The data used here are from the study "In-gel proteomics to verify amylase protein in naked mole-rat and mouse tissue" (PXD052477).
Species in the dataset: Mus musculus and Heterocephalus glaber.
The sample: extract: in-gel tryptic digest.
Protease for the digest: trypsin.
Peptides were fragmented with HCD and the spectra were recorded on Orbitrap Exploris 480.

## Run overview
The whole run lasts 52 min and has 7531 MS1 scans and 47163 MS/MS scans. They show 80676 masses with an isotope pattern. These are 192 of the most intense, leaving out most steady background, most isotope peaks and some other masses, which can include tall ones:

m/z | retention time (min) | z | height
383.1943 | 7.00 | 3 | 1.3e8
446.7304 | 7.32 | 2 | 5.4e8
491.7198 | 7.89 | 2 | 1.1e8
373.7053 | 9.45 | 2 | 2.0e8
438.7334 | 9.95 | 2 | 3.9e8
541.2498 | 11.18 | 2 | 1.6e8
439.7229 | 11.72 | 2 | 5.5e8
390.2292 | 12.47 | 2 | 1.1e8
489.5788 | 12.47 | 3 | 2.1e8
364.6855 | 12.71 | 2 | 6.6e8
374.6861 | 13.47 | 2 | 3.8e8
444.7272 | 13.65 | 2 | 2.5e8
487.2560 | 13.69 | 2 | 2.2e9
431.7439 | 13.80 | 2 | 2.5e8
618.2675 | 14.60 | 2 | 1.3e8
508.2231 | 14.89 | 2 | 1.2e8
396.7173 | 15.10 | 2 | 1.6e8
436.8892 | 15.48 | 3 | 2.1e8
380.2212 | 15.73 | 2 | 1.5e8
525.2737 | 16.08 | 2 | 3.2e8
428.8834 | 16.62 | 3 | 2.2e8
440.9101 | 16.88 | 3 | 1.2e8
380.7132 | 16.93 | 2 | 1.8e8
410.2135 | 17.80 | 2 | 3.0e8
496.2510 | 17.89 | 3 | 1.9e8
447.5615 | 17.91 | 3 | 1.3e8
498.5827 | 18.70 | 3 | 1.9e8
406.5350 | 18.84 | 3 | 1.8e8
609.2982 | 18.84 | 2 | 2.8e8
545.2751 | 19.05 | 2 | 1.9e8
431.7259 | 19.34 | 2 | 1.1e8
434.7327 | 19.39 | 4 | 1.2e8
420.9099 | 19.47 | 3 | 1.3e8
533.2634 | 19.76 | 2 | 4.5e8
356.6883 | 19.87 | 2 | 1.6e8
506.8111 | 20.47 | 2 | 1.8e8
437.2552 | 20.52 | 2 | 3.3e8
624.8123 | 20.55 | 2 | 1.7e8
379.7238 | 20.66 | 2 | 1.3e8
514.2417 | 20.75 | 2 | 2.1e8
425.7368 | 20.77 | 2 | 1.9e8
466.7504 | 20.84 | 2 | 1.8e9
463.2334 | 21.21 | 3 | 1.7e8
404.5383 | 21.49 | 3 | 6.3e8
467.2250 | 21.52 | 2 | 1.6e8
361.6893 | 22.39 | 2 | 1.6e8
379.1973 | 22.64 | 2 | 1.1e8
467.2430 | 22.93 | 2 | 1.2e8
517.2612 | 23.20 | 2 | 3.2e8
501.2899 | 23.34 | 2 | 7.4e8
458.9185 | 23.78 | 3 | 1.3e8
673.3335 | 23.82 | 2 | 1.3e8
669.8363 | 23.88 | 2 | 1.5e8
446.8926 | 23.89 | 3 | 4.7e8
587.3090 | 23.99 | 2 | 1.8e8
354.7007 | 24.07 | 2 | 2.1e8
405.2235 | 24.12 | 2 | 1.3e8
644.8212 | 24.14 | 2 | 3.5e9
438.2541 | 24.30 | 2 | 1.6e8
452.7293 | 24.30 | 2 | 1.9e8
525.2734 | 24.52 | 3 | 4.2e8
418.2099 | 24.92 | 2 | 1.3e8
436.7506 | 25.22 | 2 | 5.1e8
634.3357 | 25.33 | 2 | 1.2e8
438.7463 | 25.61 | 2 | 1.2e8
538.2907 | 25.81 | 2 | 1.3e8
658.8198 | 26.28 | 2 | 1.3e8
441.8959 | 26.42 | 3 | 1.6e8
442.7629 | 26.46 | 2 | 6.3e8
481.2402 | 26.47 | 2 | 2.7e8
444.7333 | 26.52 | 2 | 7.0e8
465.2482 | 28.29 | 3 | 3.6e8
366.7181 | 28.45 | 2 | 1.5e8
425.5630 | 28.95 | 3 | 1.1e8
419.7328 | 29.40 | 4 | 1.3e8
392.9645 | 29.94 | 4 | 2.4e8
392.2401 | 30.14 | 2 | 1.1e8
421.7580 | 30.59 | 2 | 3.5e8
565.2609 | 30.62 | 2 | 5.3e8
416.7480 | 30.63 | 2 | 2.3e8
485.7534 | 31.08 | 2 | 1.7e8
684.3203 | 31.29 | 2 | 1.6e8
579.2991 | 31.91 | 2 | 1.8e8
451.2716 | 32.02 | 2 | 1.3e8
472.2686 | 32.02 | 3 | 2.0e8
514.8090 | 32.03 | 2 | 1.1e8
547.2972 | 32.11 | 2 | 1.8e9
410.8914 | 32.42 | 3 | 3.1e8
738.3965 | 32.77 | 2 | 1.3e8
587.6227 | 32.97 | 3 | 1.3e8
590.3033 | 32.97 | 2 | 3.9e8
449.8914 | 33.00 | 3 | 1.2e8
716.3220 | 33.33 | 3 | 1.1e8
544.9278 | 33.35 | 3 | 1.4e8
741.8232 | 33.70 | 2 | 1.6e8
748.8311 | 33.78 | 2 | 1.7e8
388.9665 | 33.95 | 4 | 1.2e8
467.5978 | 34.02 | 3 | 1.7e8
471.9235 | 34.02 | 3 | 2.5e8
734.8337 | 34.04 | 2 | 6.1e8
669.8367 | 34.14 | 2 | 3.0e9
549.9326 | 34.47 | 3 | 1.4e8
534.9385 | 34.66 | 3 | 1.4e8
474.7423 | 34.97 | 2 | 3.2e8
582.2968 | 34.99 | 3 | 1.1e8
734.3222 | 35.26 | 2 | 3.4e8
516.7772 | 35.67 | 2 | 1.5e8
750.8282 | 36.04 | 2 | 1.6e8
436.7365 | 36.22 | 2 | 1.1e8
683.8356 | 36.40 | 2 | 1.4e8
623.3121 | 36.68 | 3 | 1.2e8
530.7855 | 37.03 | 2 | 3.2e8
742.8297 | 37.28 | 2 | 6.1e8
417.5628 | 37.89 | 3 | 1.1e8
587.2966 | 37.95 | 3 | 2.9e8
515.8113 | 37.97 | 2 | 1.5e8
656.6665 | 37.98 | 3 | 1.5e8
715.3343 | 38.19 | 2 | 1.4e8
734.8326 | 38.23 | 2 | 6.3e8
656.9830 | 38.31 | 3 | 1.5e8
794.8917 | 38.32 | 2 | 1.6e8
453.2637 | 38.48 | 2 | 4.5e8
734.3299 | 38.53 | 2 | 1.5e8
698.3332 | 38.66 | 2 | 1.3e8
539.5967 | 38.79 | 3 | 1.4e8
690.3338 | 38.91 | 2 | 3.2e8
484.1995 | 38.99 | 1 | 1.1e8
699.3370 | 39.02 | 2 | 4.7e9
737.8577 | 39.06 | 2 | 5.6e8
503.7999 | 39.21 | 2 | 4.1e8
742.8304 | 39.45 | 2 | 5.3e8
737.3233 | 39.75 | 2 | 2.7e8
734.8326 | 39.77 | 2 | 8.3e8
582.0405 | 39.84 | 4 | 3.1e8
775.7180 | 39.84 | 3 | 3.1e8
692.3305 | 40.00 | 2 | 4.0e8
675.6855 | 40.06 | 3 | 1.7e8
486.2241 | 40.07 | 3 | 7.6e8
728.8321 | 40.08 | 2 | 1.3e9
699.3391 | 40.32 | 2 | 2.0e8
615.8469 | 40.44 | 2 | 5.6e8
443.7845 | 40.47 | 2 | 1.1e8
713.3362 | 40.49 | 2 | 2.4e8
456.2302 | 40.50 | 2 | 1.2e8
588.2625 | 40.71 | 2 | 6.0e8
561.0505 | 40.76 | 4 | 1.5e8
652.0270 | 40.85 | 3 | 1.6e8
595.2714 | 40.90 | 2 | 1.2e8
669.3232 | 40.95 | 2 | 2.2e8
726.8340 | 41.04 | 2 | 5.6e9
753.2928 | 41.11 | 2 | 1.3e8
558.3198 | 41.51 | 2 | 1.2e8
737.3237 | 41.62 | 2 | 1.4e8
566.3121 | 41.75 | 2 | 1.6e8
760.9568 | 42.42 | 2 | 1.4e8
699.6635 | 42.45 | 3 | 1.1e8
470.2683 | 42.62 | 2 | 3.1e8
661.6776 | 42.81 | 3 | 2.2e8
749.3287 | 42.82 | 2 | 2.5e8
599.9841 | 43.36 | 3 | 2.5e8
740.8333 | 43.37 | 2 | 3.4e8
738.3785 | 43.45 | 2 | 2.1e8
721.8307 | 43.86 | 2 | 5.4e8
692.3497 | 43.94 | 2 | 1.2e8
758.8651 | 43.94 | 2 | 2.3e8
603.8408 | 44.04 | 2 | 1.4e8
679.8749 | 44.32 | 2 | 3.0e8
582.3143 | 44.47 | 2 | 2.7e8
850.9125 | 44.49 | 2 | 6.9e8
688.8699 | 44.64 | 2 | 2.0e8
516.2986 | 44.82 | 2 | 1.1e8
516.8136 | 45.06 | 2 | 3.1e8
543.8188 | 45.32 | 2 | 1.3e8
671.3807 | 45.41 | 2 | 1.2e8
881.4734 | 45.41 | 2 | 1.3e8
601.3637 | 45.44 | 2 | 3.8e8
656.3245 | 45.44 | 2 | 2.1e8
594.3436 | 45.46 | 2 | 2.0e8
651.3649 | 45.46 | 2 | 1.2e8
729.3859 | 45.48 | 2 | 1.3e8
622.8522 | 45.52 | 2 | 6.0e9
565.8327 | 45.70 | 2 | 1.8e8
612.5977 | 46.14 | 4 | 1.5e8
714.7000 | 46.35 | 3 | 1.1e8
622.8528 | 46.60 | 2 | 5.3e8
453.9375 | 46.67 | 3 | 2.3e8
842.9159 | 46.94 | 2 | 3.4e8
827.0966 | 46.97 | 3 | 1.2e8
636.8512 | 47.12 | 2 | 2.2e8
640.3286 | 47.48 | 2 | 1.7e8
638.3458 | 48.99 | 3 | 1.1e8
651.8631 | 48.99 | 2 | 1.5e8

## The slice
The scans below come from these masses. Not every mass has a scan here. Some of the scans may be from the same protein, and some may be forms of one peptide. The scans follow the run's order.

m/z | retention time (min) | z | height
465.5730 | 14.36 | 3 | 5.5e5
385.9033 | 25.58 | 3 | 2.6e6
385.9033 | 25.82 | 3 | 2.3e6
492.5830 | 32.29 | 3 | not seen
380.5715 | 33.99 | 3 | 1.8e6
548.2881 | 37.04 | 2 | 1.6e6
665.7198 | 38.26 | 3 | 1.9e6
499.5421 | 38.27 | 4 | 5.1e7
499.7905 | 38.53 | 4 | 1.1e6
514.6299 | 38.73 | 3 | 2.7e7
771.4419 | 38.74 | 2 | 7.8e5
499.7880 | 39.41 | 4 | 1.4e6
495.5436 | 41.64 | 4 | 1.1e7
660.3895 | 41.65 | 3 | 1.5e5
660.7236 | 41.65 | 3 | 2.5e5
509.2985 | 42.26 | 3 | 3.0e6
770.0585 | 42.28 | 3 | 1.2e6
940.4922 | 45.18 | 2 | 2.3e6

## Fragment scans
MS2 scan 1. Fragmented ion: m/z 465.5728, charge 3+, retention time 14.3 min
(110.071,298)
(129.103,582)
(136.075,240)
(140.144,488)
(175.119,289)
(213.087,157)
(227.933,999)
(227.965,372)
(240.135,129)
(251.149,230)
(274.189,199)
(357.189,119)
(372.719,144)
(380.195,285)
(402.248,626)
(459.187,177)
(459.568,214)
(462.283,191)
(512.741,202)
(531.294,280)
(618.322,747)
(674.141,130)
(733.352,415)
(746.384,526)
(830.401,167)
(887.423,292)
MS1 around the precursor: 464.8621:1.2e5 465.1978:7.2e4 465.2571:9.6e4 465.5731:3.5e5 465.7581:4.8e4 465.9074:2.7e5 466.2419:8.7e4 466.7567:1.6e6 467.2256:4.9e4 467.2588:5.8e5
Peak labels: y1 = 175.119, y2 = 274.189, y3 = 402.248, y4 = 531.294, y5 = 618.322, y6 = 733.352, y7 = 830.401, y8 = 887.423, y9++ = 512.741, b2-H2O = 240.135, b7-H2O++ = 380.195, precursor-H2O+++ = 459.568, PD internal = 213.087, LH internal = 251.149, H immonium = 110.071
Possible peptides:
- EKLHGPDSEQVR	0.99
Source protein: Protein kinase C and casein kinase substrate in neurons protein 3 (GW7_11252, G5BPC1, Heterocephalus glaber)

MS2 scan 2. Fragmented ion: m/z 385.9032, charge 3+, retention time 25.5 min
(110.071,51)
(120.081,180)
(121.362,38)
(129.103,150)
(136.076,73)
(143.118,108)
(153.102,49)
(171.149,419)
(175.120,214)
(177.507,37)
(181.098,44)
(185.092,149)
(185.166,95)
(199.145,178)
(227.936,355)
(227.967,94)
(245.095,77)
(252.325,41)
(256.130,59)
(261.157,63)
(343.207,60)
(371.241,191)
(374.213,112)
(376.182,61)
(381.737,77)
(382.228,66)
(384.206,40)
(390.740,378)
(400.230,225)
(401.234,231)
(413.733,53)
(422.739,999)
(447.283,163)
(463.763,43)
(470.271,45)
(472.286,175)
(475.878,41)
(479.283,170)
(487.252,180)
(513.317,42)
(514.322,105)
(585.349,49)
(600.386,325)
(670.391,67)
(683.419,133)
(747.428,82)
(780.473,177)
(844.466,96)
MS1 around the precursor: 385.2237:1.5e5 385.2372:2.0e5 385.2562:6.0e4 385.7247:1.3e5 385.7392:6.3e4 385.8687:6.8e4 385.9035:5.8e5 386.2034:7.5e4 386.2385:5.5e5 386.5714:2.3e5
Peak labels: y1 = 175.120, y3 = 371.241, y4 = 472.286, y5 = 600.386, y6 = 747.428, y6++ = 374.213, y7 = 844.466, y7++ = 422.739, y8++ = 479.283, b2 = 199.145, y6-CH4SO = 683.419, y7-CH4SO = 780.473, y7-CH4SO++ = 390.740, y7-H2O++ = 413.733, y8-CH4SO++ = 447.283, y8-H2O++ = 470.271, a2 = 171.149, PM[+15.9949] internal = 245.095
Possible peptides:
- VVLPM[+15.9949]KTPVR	0.99
Source protein: Cytochrome c oxidase subunit 2 (COX2, G5CPG8, Heterocephalus glaber)

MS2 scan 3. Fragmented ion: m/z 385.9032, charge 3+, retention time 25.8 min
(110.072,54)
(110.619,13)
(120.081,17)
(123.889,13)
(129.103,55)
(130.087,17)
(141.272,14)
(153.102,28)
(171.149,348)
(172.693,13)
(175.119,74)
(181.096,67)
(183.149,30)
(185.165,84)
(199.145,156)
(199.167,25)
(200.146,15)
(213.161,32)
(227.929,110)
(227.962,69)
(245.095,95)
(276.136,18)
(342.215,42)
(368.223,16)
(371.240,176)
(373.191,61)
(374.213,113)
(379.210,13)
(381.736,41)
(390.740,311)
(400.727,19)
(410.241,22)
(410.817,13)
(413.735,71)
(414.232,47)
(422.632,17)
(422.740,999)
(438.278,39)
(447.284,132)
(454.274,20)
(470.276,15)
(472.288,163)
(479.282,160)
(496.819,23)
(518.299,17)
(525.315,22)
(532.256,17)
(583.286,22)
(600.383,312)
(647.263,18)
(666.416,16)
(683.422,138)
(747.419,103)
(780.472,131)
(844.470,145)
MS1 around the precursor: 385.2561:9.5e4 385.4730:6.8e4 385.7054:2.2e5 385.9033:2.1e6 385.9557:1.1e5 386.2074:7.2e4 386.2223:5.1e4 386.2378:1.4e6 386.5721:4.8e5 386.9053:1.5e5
The same precursor as scan 2 and at about the same time. Recurring here: that scan's y3, y4, y5, y6, y6++, y7, y7++ and y8++.
Peak labels: y1 = 175.119, y3 = 371.240, y4 = 472.288, y5 = 600.383, y6 = 747.419, y6++ = 374.213, y7 = 844.470, y7++ = 422.740, y8++ = 479.282, b2 = 199.145, y4-H2O = 454.274, y6-CH4SO = 683.422, y6-CH4SO++ = 342.215, y7-CH4SO = 780.472, y7-CH4SO++ = 390.740, y7-H2O++ = 413.735, y8-CH4SO++ = 447.284, y8-H2O++ = 470.276, a2 = 171.149, VL-CO internal = 185.165, VL internal = 213.161, PM[+15.9949] internal = 245.095, M[+15.9949]K internal = 276.136, PM[+15.9949]K internal = 373.191, b2 isotope = 200.146
Possible peptides:
- VVLPM[+15.9949]KTPVR	0.99
Source protein: Cytochrome c oxidase subunit 2 (COX2, G5CPG8, Heterocephalus glaber)

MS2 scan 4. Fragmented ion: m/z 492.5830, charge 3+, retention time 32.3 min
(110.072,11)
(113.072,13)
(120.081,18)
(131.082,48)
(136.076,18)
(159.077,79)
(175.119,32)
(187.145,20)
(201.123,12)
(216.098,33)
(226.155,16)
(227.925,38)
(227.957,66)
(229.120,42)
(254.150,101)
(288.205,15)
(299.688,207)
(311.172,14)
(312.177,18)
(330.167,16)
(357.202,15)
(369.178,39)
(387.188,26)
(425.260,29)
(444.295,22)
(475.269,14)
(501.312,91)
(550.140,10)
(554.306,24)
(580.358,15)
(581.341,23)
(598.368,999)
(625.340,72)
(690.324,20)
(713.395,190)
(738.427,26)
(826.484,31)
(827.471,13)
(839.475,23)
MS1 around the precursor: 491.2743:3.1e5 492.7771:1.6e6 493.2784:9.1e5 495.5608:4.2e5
Peak labels: y1 = 175.119, y2 = 312.177, y3 = 425.260, y4 = 554.306, y5 = 625.340, y6 = 738.427, y7 = 839.475, b2 = 216.098, y8-H2O++ = 475.269, H immonium = 110.072, Y immonium = 136.076
Possible peptides:
- SQYEQTLAELHR picked at isotope +1	0.90
Source protein: Protein kinase C and casein kinase substrate in neurons protein 3 (GW7_11252, G5BPC1, Heterocephalus glaber)

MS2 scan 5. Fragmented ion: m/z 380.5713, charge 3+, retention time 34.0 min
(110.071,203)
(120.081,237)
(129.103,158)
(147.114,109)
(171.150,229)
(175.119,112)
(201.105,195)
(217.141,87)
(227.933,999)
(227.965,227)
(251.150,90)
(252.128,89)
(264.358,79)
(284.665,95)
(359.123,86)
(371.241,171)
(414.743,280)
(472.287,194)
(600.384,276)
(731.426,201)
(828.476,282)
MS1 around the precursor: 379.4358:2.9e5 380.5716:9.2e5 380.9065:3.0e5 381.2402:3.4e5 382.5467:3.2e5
Compared with scan 2, the neutral mass is about 16.00 Da lighter. The peaks in common include scan 2's y1, y3, y4 and y5. Moved by the same mass, divided by the ion's charge: scan 2's y6 to 731.426, y7 to 828.476, y7++ to 414.743.
Peak labels: y1 = 175.119, y3 = 371.241, y4 = 472.287, y5 = 600.384, y6 = 731.426, y7 = 828.476, y7++ = 414.743, a2 = 171.150
Possible peptides:
- VVLPMKTPVR	0.99
Source protein: Cytochrome c oxidase subunit 2 (COX2, G5CPG8, Heterocephalus glaber)

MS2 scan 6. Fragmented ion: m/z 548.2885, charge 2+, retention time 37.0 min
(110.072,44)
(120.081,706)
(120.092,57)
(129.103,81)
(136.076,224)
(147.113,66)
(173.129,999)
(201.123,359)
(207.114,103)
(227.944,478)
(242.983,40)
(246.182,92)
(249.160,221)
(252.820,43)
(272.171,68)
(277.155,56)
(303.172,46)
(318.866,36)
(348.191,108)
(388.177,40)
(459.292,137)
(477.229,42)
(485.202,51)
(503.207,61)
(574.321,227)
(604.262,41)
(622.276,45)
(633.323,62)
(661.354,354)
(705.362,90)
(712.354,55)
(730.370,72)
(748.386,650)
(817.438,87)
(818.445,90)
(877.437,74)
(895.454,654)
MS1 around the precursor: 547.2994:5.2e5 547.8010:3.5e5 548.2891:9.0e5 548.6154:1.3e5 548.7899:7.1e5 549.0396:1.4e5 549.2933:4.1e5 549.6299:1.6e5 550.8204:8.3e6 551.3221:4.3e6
Peak labels: nothing assigned
Possible peptides: none found

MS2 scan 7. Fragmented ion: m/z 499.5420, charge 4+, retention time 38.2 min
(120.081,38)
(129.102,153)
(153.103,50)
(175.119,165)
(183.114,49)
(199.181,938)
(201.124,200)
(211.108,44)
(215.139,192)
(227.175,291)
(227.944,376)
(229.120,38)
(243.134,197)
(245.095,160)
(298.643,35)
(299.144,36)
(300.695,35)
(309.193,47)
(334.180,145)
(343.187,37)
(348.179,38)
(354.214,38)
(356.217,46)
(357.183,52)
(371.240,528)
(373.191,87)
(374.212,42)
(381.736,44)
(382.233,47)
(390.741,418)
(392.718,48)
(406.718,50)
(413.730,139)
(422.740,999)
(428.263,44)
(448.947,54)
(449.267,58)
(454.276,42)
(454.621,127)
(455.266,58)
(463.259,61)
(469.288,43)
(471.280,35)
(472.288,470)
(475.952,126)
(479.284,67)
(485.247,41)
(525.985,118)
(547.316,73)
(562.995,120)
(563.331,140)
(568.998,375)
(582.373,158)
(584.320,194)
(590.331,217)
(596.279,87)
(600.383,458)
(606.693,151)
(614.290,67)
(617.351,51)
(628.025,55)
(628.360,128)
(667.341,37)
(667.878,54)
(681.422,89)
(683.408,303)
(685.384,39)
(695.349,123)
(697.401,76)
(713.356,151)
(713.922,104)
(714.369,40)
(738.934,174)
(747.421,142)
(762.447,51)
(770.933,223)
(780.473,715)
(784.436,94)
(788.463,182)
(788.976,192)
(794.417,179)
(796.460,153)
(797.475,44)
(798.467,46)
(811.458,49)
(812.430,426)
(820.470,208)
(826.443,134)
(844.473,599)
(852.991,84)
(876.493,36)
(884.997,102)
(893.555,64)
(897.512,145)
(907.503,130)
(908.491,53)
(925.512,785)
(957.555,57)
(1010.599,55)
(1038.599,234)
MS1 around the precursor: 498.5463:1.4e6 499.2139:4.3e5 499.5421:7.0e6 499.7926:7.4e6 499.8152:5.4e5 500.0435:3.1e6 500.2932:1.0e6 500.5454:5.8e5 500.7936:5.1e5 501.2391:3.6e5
Compared with scan 2, the neutral mass is about 839.45 Da heavier. The peaks in common include that scan's y3, y4, y5, y6, y6++, y7, y7++ and y8++. Shifted by that mass: that scan's b2 to 1038.599 (b9 here).
Peak labels: y1 = 175.119, y3 = 371.240, y4 = 472.288, y5 = 600.383, y5++ = 300.695, y6 = 747.421, y6++ = 374.212, y7 = 844.473, y7++ = 422.740, y8 = 957.555, y8++ = 479.284, y12+++ = 475.952, y13++ = 770.933, y14++ = 820.470, y14+++ = 547.316, y15++ = 884.997, y15+++ = 590.331, y16+++ = 628.025, b2 = 227.175, b3 = 356.217, b9 = 1038.599, y3-NH3 = 354.214, y4-H2O = 454.276, y4-NH3 = 455.266, y5-H2O = 582.373, y7-CH4SO = 780.473, y7-CH4SO++ = 390.741, y7-H2O++ = 413.730, y8-CH4SO = 893.555, y13-CH4SO++ = 738.934, y14-H2O++ = 811.458, y15-CH4SO++ = 852.991, a2 = 199.181, a9 = 1010.599, EV-CO internal = 201.124, EV-H2O internal = 211.108, LE-CO internal = 215.139, EV internal = 229.120, LE internal = 243.134, PM[+15.9949] internal = 245.095, PM[+15.9949]K internal = 373.191, NRVV internal = 469.288, VDNR internal = 485.247
Possible peptides:
- LLEVDNRVVLPM[+15.9949]KTPVR	0.99
Source protein: Cytochrome c oxidase subunit 2 (COX2, G5CPG8, Heterocephalus glaber)

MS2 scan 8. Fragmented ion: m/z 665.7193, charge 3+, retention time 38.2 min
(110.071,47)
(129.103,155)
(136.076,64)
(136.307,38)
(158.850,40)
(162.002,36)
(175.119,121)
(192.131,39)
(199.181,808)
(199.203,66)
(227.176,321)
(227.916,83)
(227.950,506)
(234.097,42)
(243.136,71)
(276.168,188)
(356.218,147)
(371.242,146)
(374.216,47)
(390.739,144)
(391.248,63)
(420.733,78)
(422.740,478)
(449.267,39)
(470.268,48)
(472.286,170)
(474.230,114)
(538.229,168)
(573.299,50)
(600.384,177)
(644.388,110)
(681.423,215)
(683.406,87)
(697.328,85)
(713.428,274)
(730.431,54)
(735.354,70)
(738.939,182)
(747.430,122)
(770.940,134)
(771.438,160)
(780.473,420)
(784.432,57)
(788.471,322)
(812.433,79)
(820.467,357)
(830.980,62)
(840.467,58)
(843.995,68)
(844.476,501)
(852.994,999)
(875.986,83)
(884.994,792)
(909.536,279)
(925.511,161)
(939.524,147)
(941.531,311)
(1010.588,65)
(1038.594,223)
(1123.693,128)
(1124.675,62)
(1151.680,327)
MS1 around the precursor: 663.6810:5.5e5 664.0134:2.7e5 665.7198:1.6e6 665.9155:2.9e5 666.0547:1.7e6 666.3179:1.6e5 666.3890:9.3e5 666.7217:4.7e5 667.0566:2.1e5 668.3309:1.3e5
Same neutral mass as scan 7, at another charge and at about the same time. The peaks in common include scan 7's y5, y6, y6++, y7, y7++, y13++, y14++ and y15++.
Peak labels: y1 = 175.119, y3 = 371.242, y4 = 472.286, y5 = 600.384, y6 = 747.430, y6++ = 374.216, y7 = 844.476, y7++ = 422.740, y12++ = 713.428, y13++ = 770.940, y14++ = 820.467, y15++ = 884.994, y16++ = 941.531, b2 = 227.176, b3 = 356.218, b7 = 840.467, b7++ = 420.733, b8 = 939.524, b8++ = 470.268, b9 = 1038.594, b10 = 1151.680, y7-CH4SO = 780.473, y7-CH4SO++ = 390.739, y12-CH4SO++ = 681.423, y13-CH4SO++ = 738.939, y14-CH4SO++ = 788.471, y15-CH4SO++ = 852.994, y15-H2O++ = 875.986, y16-CH4SO++ = 909.536, a2 = 199.181, a10 = 1123.693, precursor-CH4SO+++ = 644.388, LE internal = 243.136, y13++ isotope = 771.438
Possible peptides:
- LLEVDNRVVLPM[+15.9949]KTPVR	0.99
Source protein: Cytochrome c oxidase subunit 2 (COX2, G5CPG8, Heterocephalus glaber)

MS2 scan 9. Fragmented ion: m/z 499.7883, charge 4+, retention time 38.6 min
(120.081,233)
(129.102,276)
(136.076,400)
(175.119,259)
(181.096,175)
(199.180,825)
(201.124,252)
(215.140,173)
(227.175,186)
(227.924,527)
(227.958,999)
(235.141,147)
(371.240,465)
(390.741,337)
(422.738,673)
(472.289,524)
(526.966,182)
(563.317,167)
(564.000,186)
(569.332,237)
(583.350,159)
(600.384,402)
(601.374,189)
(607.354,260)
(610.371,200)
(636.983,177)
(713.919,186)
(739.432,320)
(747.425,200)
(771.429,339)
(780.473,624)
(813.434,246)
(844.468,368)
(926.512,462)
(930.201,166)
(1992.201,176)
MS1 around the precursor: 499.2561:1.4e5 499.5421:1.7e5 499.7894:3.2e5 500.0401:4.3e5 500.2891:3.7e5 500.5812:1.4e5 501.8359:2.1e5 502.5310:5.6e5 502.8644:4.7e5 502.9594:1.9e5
Relative to scan 7, the neutral mass is about 0.99 Da heavier. The peaks in common include scan 7's b2, y1, y3, y4, y5, y6, y7 and y7++. Shifted by that mass, divided by the ion's charge: scan 7's y13++ to 771.429.
Peak labels: y1 = 175.119, y3 = 371.240, y4 = 472.289, y5 = 600.384, y6 = 747.425, y7 = 844.468, y7++ = 422.738, y12++ = 713.919, y13++ = 771.429, b2 = 227.175, y5-NH3 = 583.350, y7-CH4SO = 780.473, y7-CH4SO++ = 390.741, y13-CH4SO++ = 739.432, a2 = 199.180
Possible peptides:
- LLEVDN[+0.9840]RVVLPM[+15.9949]KTPVR	0.90
Source protein: Cytochrome c oxidase subunit 2 (COX2, G5CPG8, Heterocephalus glaber)

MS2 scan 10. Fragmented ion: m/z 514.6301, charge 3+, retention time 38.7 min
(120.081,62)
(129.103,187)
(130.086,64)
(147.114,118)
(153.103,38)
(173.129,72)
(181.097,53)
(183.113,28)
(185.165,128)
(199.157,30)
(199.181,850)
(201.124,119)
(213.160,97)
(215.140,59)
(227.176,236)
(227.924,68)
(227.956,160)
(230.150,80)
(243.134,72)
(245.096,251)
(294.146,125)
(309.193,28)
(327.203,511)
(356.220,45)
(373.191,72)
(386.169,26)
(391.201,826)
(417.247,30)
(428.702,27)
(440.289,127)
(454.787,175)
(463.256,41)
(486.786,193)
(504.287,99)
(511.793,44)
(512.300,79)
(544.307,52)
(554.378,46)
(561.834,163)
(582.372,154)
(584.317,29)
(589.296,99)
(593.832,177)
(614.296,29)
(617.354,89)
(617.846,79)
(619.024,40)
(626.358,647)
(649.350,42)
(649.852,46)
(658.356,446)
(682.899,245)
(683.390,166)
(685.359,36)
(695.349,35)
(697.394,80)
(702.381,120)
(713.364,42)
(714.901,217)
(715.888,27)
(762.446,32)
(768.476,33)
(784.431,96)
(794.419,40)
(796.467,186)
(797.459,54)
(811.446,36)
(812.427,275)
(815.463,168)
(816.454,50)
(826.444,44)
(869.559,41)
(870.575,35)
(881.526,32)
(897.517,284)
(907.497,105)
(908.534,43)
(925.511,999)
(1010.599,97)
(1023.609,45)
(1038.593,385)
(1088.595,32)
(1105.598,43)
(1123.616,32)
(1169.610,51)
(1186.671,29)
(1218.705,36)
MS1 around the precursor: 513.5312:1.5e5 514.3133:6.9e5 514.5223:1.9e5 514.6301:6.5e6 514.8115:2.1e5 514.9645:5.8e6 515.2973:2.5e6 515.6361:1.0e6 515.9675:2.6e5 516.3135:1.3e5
Relative to scan 8, the neutral mass is about 453.27 Da lighter. Recurring here: that scan's b2, b3 and b9. Shifted by that mass, divided by the ion's charge: scan 8's y5 to 147.114 (y1 here), y7 to 391.201 (y3 here), y12++ to 486.786 (y8++ here), y13++ to 544.307 (y9++ here), y14++ to 593.832 (y10++ here).
Peak labels: y1 = 147.114, y2 = 294.146, y3 = 391.201, y4 = 504.287, y8++ = 486.786, y9++ = 544.307, y10 = 1186.671, y10++ = 593.832, y11++ = 658.356, y12++ = 714.901, b2 = 227.176, b3 = 356.220, b9 = 1038.593, y1-H2O = 129.103, y1-NH3 = 130.086, y2-CH4SO = 230.150, y3-CH4SO = 327.203, y3-H2O = 373.191, y4-CH4SO = 440.289, y8-CH4SO++ = 454.787, y9-CH4SO++ = 512.300, y10-CH4SO++ = 561.834, y11-CH4SO++ = 626.358, y11-H2O++ = 649.350, y11-NH3++ = 649.852, y12-CH4SO++ = 682.899, a2 = 199.181, a9 = 1010.599
Possible peptides:
- LLEVDNRVVLPM[+15.9949]K	0.99
Source protein: Cytochrome c oxidase subunit 2 (COX2, G5CPG8, Heterocephalus glaber)

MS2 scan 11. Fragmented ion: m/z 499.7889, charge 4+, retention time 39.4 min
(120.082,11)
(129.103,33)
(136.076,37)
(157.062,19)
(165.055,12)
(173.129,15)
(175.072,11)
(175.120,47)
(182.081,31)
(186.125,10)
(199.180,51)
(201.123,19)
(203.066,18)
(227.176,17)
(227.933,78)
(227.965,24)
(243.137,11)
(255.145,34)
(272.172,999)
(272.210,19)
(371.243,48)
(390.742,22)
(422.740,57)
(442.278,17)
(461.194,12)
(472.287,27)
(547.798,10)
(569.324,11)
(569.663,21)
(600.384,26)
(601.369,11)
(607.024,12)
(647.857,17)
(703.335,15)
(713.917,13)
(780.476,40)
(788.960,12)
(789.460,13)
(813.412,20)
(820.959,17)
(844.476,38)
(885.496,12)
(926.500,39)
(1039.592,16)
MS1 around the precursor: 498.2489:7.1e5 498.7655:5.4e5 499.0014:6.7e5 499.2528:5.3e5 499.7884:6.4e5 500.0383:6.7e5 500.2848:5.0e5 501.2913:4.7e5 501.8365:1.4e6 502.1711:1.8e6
The same precursor as scan 9. Shared peaks include scan 9's b2, y1, y3, y4, y5, y7, y7++ and y12++.
Peak labels: y1 = 175.120, y3 = 371.243, y3++ = 186.125, y4 = 472.287, y5 = 600.384, y7 = 844.476, y7++ = 422.740, y12++ = 713.917, y14++ = 820.959, y15++ = 885.496, b2 = 227.176, b9 = 1039.592, y7-CH4SO = 780.476, y7-CH4SO++ = 390.742, y14-CH4SO++ = 788.960, a2 = 199.180, y14-CH4SO++ isotope = 789.460
Possible peptides:
- LLEVDN[+0.9840]RVVLPM[+15.9949]KTPVR	0.90
Source protein: Cytochrome c oxidase subunit 2 (COX2, G5CPG8, Heterocephalus glaber)

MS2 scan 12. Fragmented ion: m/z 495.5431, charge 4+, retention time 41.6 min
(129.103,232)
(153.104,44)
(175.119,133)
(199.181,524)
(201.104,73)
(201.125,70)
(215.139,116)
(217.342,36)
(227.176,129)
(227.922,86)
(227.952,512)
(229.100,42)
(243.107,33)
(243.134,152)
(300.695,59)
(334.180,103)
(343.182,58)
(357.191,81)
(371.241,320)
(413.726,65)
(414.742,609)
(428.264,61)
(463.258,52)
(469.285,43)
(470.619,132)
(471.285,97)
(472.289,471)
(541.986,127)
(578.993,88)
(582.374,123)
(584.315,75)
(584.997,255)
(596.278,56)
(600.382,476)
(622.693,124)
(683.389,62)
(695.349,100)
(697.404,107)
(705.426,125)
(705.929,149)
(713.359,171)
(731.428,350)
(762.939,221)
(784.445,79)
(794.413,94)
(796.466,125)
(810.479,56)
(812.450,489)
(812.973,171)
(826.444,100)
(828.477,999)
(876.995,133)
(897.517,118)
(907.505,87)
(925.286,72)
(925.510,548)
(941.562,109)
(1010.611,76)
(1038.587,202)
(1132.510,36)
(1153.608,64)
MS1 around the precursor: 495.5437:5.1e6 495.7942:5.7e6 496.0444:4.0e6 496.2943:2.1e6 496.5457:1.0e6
Against scan 8, this peptide measures about 15.99 Da lighter. Shared peaks include that scan's b2, b9, y1, y3, y4 and y5. Shifted by that mass, divided by the ion's charge: scan 8's y6 to 731.428, y7 to 828.477, y7++ to 414.742, y12++ to 705.426, y13++ to 762.939.
Peak labels: y1 = 175.119, y3 = 371.241, y4 = 472.289, y5 = 600.382, y5++ = 300.695, y6 = 731.428, y7 = 828.477, y7++ = 414.742, y8 = 941.562, y8++ = 471.285, y12++ = 705.426, y12+++ = 470.619, y13++ = 762.939, y14+++ = 541.986, y15++ = 876.995, y15+++ = 584.997, y16+++ = 622.693, b2 = 227.176, b9 = 1038.587, y5-H2O = 582.374, a2 = 199.181, PM-CO internal = 201.104, LE-CO internal = 215.139, PM internal = 229.100, LE internal = 243.134, NRVV internal = 469.285, y12++ isotope = 705.929
Possible peptides:
- LLEVDNRVVLPMKTPVR	0.99
Source protein: Cytochrome c oxidase subunit 2 (COX2, G5CPG8, Heterocephalus glaber)

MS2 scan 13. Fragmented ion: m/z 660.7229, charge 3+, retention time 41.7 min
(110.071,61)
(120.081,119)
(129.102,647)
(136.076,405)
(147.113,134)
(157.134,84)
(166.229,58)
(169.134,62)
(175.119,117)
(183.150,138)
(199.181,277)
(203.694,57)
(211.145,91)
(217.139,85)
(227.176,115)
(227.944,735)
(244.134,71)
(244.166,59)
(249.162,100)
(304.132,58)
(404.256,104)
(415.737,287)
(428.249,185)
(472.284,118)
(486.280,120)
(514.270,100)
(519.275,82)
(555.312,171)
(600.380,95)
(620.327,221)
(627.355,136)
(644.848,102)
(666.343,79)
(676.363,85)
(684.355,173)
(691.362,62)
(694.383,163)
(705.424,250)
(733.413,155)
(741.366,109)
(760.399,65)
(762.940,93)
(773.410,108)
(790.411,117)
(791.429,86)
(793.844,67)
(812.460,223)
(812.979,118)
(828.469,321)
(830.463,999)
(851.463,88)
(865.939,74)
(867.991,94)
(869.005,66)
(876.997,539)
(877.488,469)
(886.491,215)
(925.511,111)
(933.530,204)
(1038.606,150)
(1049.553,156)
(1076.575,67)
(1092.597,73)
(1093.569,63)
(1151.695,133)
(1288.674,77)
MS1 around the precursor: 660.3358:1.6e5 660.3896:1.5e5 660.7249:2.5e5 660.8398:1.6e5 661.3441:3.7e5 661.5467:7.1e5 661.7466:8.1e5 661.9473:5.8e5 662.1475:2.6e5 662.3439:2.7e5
Peak labels: y1 = 175.119, y4 = 472.284, y5 = 600.380, y7 = 828.469, y12++ = 705.424, y13++ = 762.940, y14++ = 812.460, y15++ = 876.997, y16++ = 933.530, b2 = 227.176, b6 = 684.355, b9 = 1038.606, b10 = 1151.695, y15-H2O++ = 867.991, b6-H2O = 666.343, a2 = 199.181
Possible peptides:
- LLEVDNRVVLPMKTPVR picked at isotope +1	0.99
Source protein: Cytochrome c oxidase subunit 2 (COX2, G5CPG8, Heterocephalus glaber)

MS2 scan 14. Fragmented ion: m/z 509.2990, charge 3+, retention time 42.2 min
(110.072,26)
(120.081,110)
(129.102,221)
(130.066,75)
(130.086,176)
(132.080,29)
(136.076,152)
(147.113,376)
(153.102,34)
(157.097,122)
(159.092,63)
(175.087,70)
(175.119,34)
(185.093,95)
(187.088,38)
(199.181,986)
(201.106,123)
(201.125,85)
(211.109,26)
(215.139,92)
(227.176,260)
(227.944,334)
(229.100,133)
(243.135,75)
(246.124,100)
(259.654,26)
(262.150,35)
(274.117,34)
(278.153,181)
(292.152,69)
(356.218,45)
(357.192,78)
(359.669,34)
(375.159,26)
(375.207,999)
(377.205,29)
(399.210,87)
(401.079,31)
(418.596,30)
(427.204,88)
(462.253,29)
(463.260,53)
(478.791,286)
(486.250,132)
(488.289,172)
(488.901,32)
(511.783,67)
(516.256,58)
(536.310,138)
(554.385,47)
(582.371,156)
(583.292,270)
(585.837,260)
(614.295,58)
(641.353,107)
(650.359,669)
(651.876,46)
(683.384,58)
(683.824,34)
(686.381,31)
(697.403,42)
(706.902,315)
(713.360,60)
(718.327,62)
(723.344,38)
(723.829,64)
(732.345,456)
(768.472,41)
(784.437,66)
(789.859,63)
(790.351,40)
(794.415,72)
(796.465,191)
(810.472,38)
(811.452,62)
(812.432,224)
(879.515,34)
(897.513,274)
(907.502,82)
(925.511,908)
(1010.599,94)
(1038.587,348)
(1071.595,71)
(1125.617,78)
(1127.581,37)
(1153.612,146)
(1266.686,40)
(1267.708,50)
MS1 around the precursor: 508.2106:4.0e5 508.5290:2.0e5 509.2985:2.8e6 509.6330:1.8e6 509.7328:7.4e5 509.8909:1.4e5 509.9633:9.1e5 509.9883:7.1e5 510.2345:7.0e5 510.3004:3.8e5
Against scan 10, this peptide measures about 15.99 Da lighter. Recurring here: scan 10's b2, b3, b9 and y1. Moved by the same mass, divided by the ion's charge: that scan's y2 to 278.153, y3 to 375.207, y4 to 488.289, y8++ to 478.791, y10++ to 585.837.
Peak labels: y1 = 147.113, y2 = 278.153, y3 = 375.207, y4 = 488.289, y8++ = 478.791, y9 = 1071.595, y10++ = 585.837, y11++ = 650.359, y12++ = 706.902, b2 = 227.176, b3 = 356.218, b9 = 1038.587, y1-H2O = 129.102, y1-NH3 = 130.086, y11-H2O++ = 641.353, a2 = 199.181, a9 = 1010.599, PM-CO internal = 201.106, LE-CO internal = 215.139, PM internal = 229.100, LE internal = 243.135
Possible peptides:
- LLEVDNRVVLPMK	0.99
Source protein: Cytochrome c oxidase subunit 2 (COX2, G5CPG8, Heterocephalus glaber)

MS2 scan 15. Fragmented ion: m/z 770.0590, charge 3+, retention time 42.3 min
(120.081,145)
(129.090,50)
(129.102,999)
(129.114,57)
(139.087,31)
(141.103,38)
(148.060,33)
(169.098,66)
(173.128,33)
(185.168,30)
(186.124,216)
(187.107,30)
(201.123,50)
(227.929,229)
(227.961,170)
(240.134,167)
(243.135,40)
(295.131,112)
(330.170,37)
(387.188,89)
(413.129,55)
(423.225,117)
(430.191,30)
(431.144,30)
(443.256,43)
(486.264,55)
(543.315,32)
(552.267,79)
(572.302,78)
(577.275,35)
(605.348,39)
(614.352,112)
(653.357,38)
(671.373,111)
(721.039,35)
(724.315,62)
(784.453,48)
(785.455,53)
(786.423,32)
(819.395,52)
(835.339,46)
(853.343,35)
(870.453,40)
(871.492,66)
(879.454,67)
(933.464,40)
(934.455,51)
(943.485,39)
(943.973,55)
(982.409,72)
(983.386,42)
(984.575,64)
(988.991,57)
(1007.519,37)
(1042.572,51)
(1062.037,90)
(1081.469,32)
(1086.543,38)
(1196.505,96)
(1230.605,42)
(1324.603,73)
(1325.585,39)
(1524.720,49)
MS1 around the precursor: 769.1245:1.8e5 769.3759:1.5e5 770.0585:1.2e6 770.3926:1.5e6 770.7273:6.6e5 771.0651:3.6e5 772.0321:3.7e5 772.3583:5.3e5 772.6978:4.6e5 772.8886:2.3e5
Peak labels: nothing assigned
Possible peptides: unassigned

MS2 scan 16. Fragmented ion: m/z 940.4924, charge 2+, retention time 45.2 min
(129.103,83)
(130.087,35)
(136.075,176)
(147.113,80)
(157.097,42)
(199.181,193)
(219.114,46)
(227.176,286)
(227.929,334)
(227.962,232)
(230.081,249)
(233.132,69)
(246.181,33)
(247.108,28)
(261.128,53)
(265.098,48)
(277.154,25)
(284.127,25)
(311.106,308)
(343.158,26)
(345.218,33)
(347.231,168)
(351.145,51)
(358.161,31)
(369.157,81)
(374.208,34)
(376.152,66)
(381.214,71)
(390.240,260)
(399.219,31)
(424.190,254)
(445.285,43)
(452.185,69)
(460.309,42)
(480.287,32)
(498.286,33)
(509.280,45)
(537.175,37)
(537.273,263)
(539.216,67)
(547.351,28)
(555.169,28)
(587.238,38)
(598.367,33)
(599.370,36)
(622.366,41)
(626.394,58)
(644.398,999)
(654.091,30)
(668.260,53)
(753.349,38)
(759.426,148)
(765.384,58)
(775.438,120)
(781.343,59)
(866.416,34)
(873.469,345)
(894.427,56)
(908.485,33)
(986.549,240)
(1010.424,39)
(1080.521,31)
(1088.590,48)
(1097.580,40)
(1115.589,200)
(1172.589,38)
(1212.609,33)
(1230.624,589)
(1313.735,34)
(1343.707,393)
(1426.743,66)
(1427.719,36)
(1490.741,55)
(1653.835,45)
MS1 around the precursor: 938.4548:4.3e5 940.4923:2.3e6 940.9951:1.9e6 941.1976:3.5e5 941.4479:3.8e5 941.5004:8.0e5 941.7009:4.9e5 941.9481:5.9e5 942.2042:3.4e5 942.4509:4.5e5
Peak labels: y1 = 147.113, y2 = 246.181, y3 = 347.231, y4 = 460.309, y5 = 547.351, y6 = 644.398, y7 = 759.426, y8 = 873.469, y9 = 986.549, y10 = 1115.589, y11 = 1230.624, y12 = 1343.707, y13 = 1490.741, b2 = 227.176, b3 = 390.240, b4 = 537.273, b6 = 765.384, b7 = 894.427, y1-H2O = 129.103, y1-NH3 = 130.087, y6-H2O = 626.394, y10-H2O = 1097.580, y11-H2O = 1212.609, y13-CH4SO = 1426.743, b10-CH4SO = 1172.589, a2 = 199.181, a4 = 509.280, M[+15.9949]I-CO internal = 233.132, M[+15.9949]I internal = 261.128, LY internal = 277.154, YM[+15.9949] internal = 311.106, IDE internal = 358.161, M[+15.9949]ID internal = 376.152, LYM[+15.9949] internal = 424.190, YM[+15.9949]ID internal = 539.216, Y immonium = 136.075
Possible peptides:
- ILYM[+15.9949]IDEINDPSLTVK	0.99
Source protein: Cytochrome c oxidase subunit 2 (COX2, G5CPG8, Heterocephalus glaber)

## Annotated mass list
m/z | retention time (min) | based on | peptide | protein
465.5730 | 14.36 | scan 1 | EKLHGPDSEQVR | Protein kinase C and casein kinase substrate in neurons protein 3 (G5BPC1)
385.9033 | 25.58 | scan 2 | VVLPM[+15.9949]KTPVR | COX2
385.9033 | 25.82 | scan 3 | VVLPM[+15.9949]KTPVR | COX2
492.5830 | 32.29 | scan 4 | SQYEQTLAELHR picked at isotope +1 | Protein kinase C and casein kinase substrate in neurons protein 3 (G5BPC1)
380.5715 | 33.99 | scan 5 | VVLPMKTPVR | COX2
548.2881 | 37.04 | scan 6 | unknown | -
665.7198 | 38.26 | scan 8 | LLEVDNRVVLPM[+15.9949]KTPVR | COX2
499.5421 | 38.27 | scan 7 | LLEVDNRVVLPM[+15.9949]KTPVR | COX2
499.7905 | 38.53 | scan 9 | LLEVDN[+0.9840]RVVLPM[+15.9949]KTPVR | COX2
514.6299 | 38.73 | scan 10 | LLEVDNRVVLPM[+15.9949]K | COX2
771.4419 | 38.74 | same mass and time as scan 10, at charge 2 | LLEVDNRVVLPM[+15.9949]K | COX2
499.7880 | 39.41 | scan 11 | LLEVDN[+0.9840]RVVLPM[+15.9949]KTPVR | COX2
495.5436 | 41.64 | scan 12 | LLEVDNRVVLPMKTPVR | COX2
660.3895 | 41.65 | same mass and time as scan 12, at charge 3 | LLEVDNRVVLPMKTPVR | COX2
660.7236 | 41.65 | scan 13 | LLEVDNRVVLPMKTPVR picked at isotope +1 | COX2
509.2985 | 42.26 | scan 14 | LLEVDNRVVLPMK | COX2
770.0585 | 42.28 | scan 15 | unknown | -
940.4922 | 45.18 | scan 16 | ILYM[+15.9949]IDEINDPSLTVK | COX2

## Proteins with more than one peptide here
- Scans 1 and 4: 2 peptides of Protein kinase C and casein kinase substrate in neurons protein 3 (GW7_11252, G5BPC1, Heterocephalus glaber). These scans cover residues 100-111 and 204-215 of its 429 residues.
- Scans 2, 3, 5, 7, 8, 9, 10, 11, 12, 13, 14 and 16: 4 peptides of Cytochrome c oxidase subunit 2 (COX2, G5CPG8, Heterocephalus glaber). These scans cover residues 83-98 and 135-151 of its 227 residues.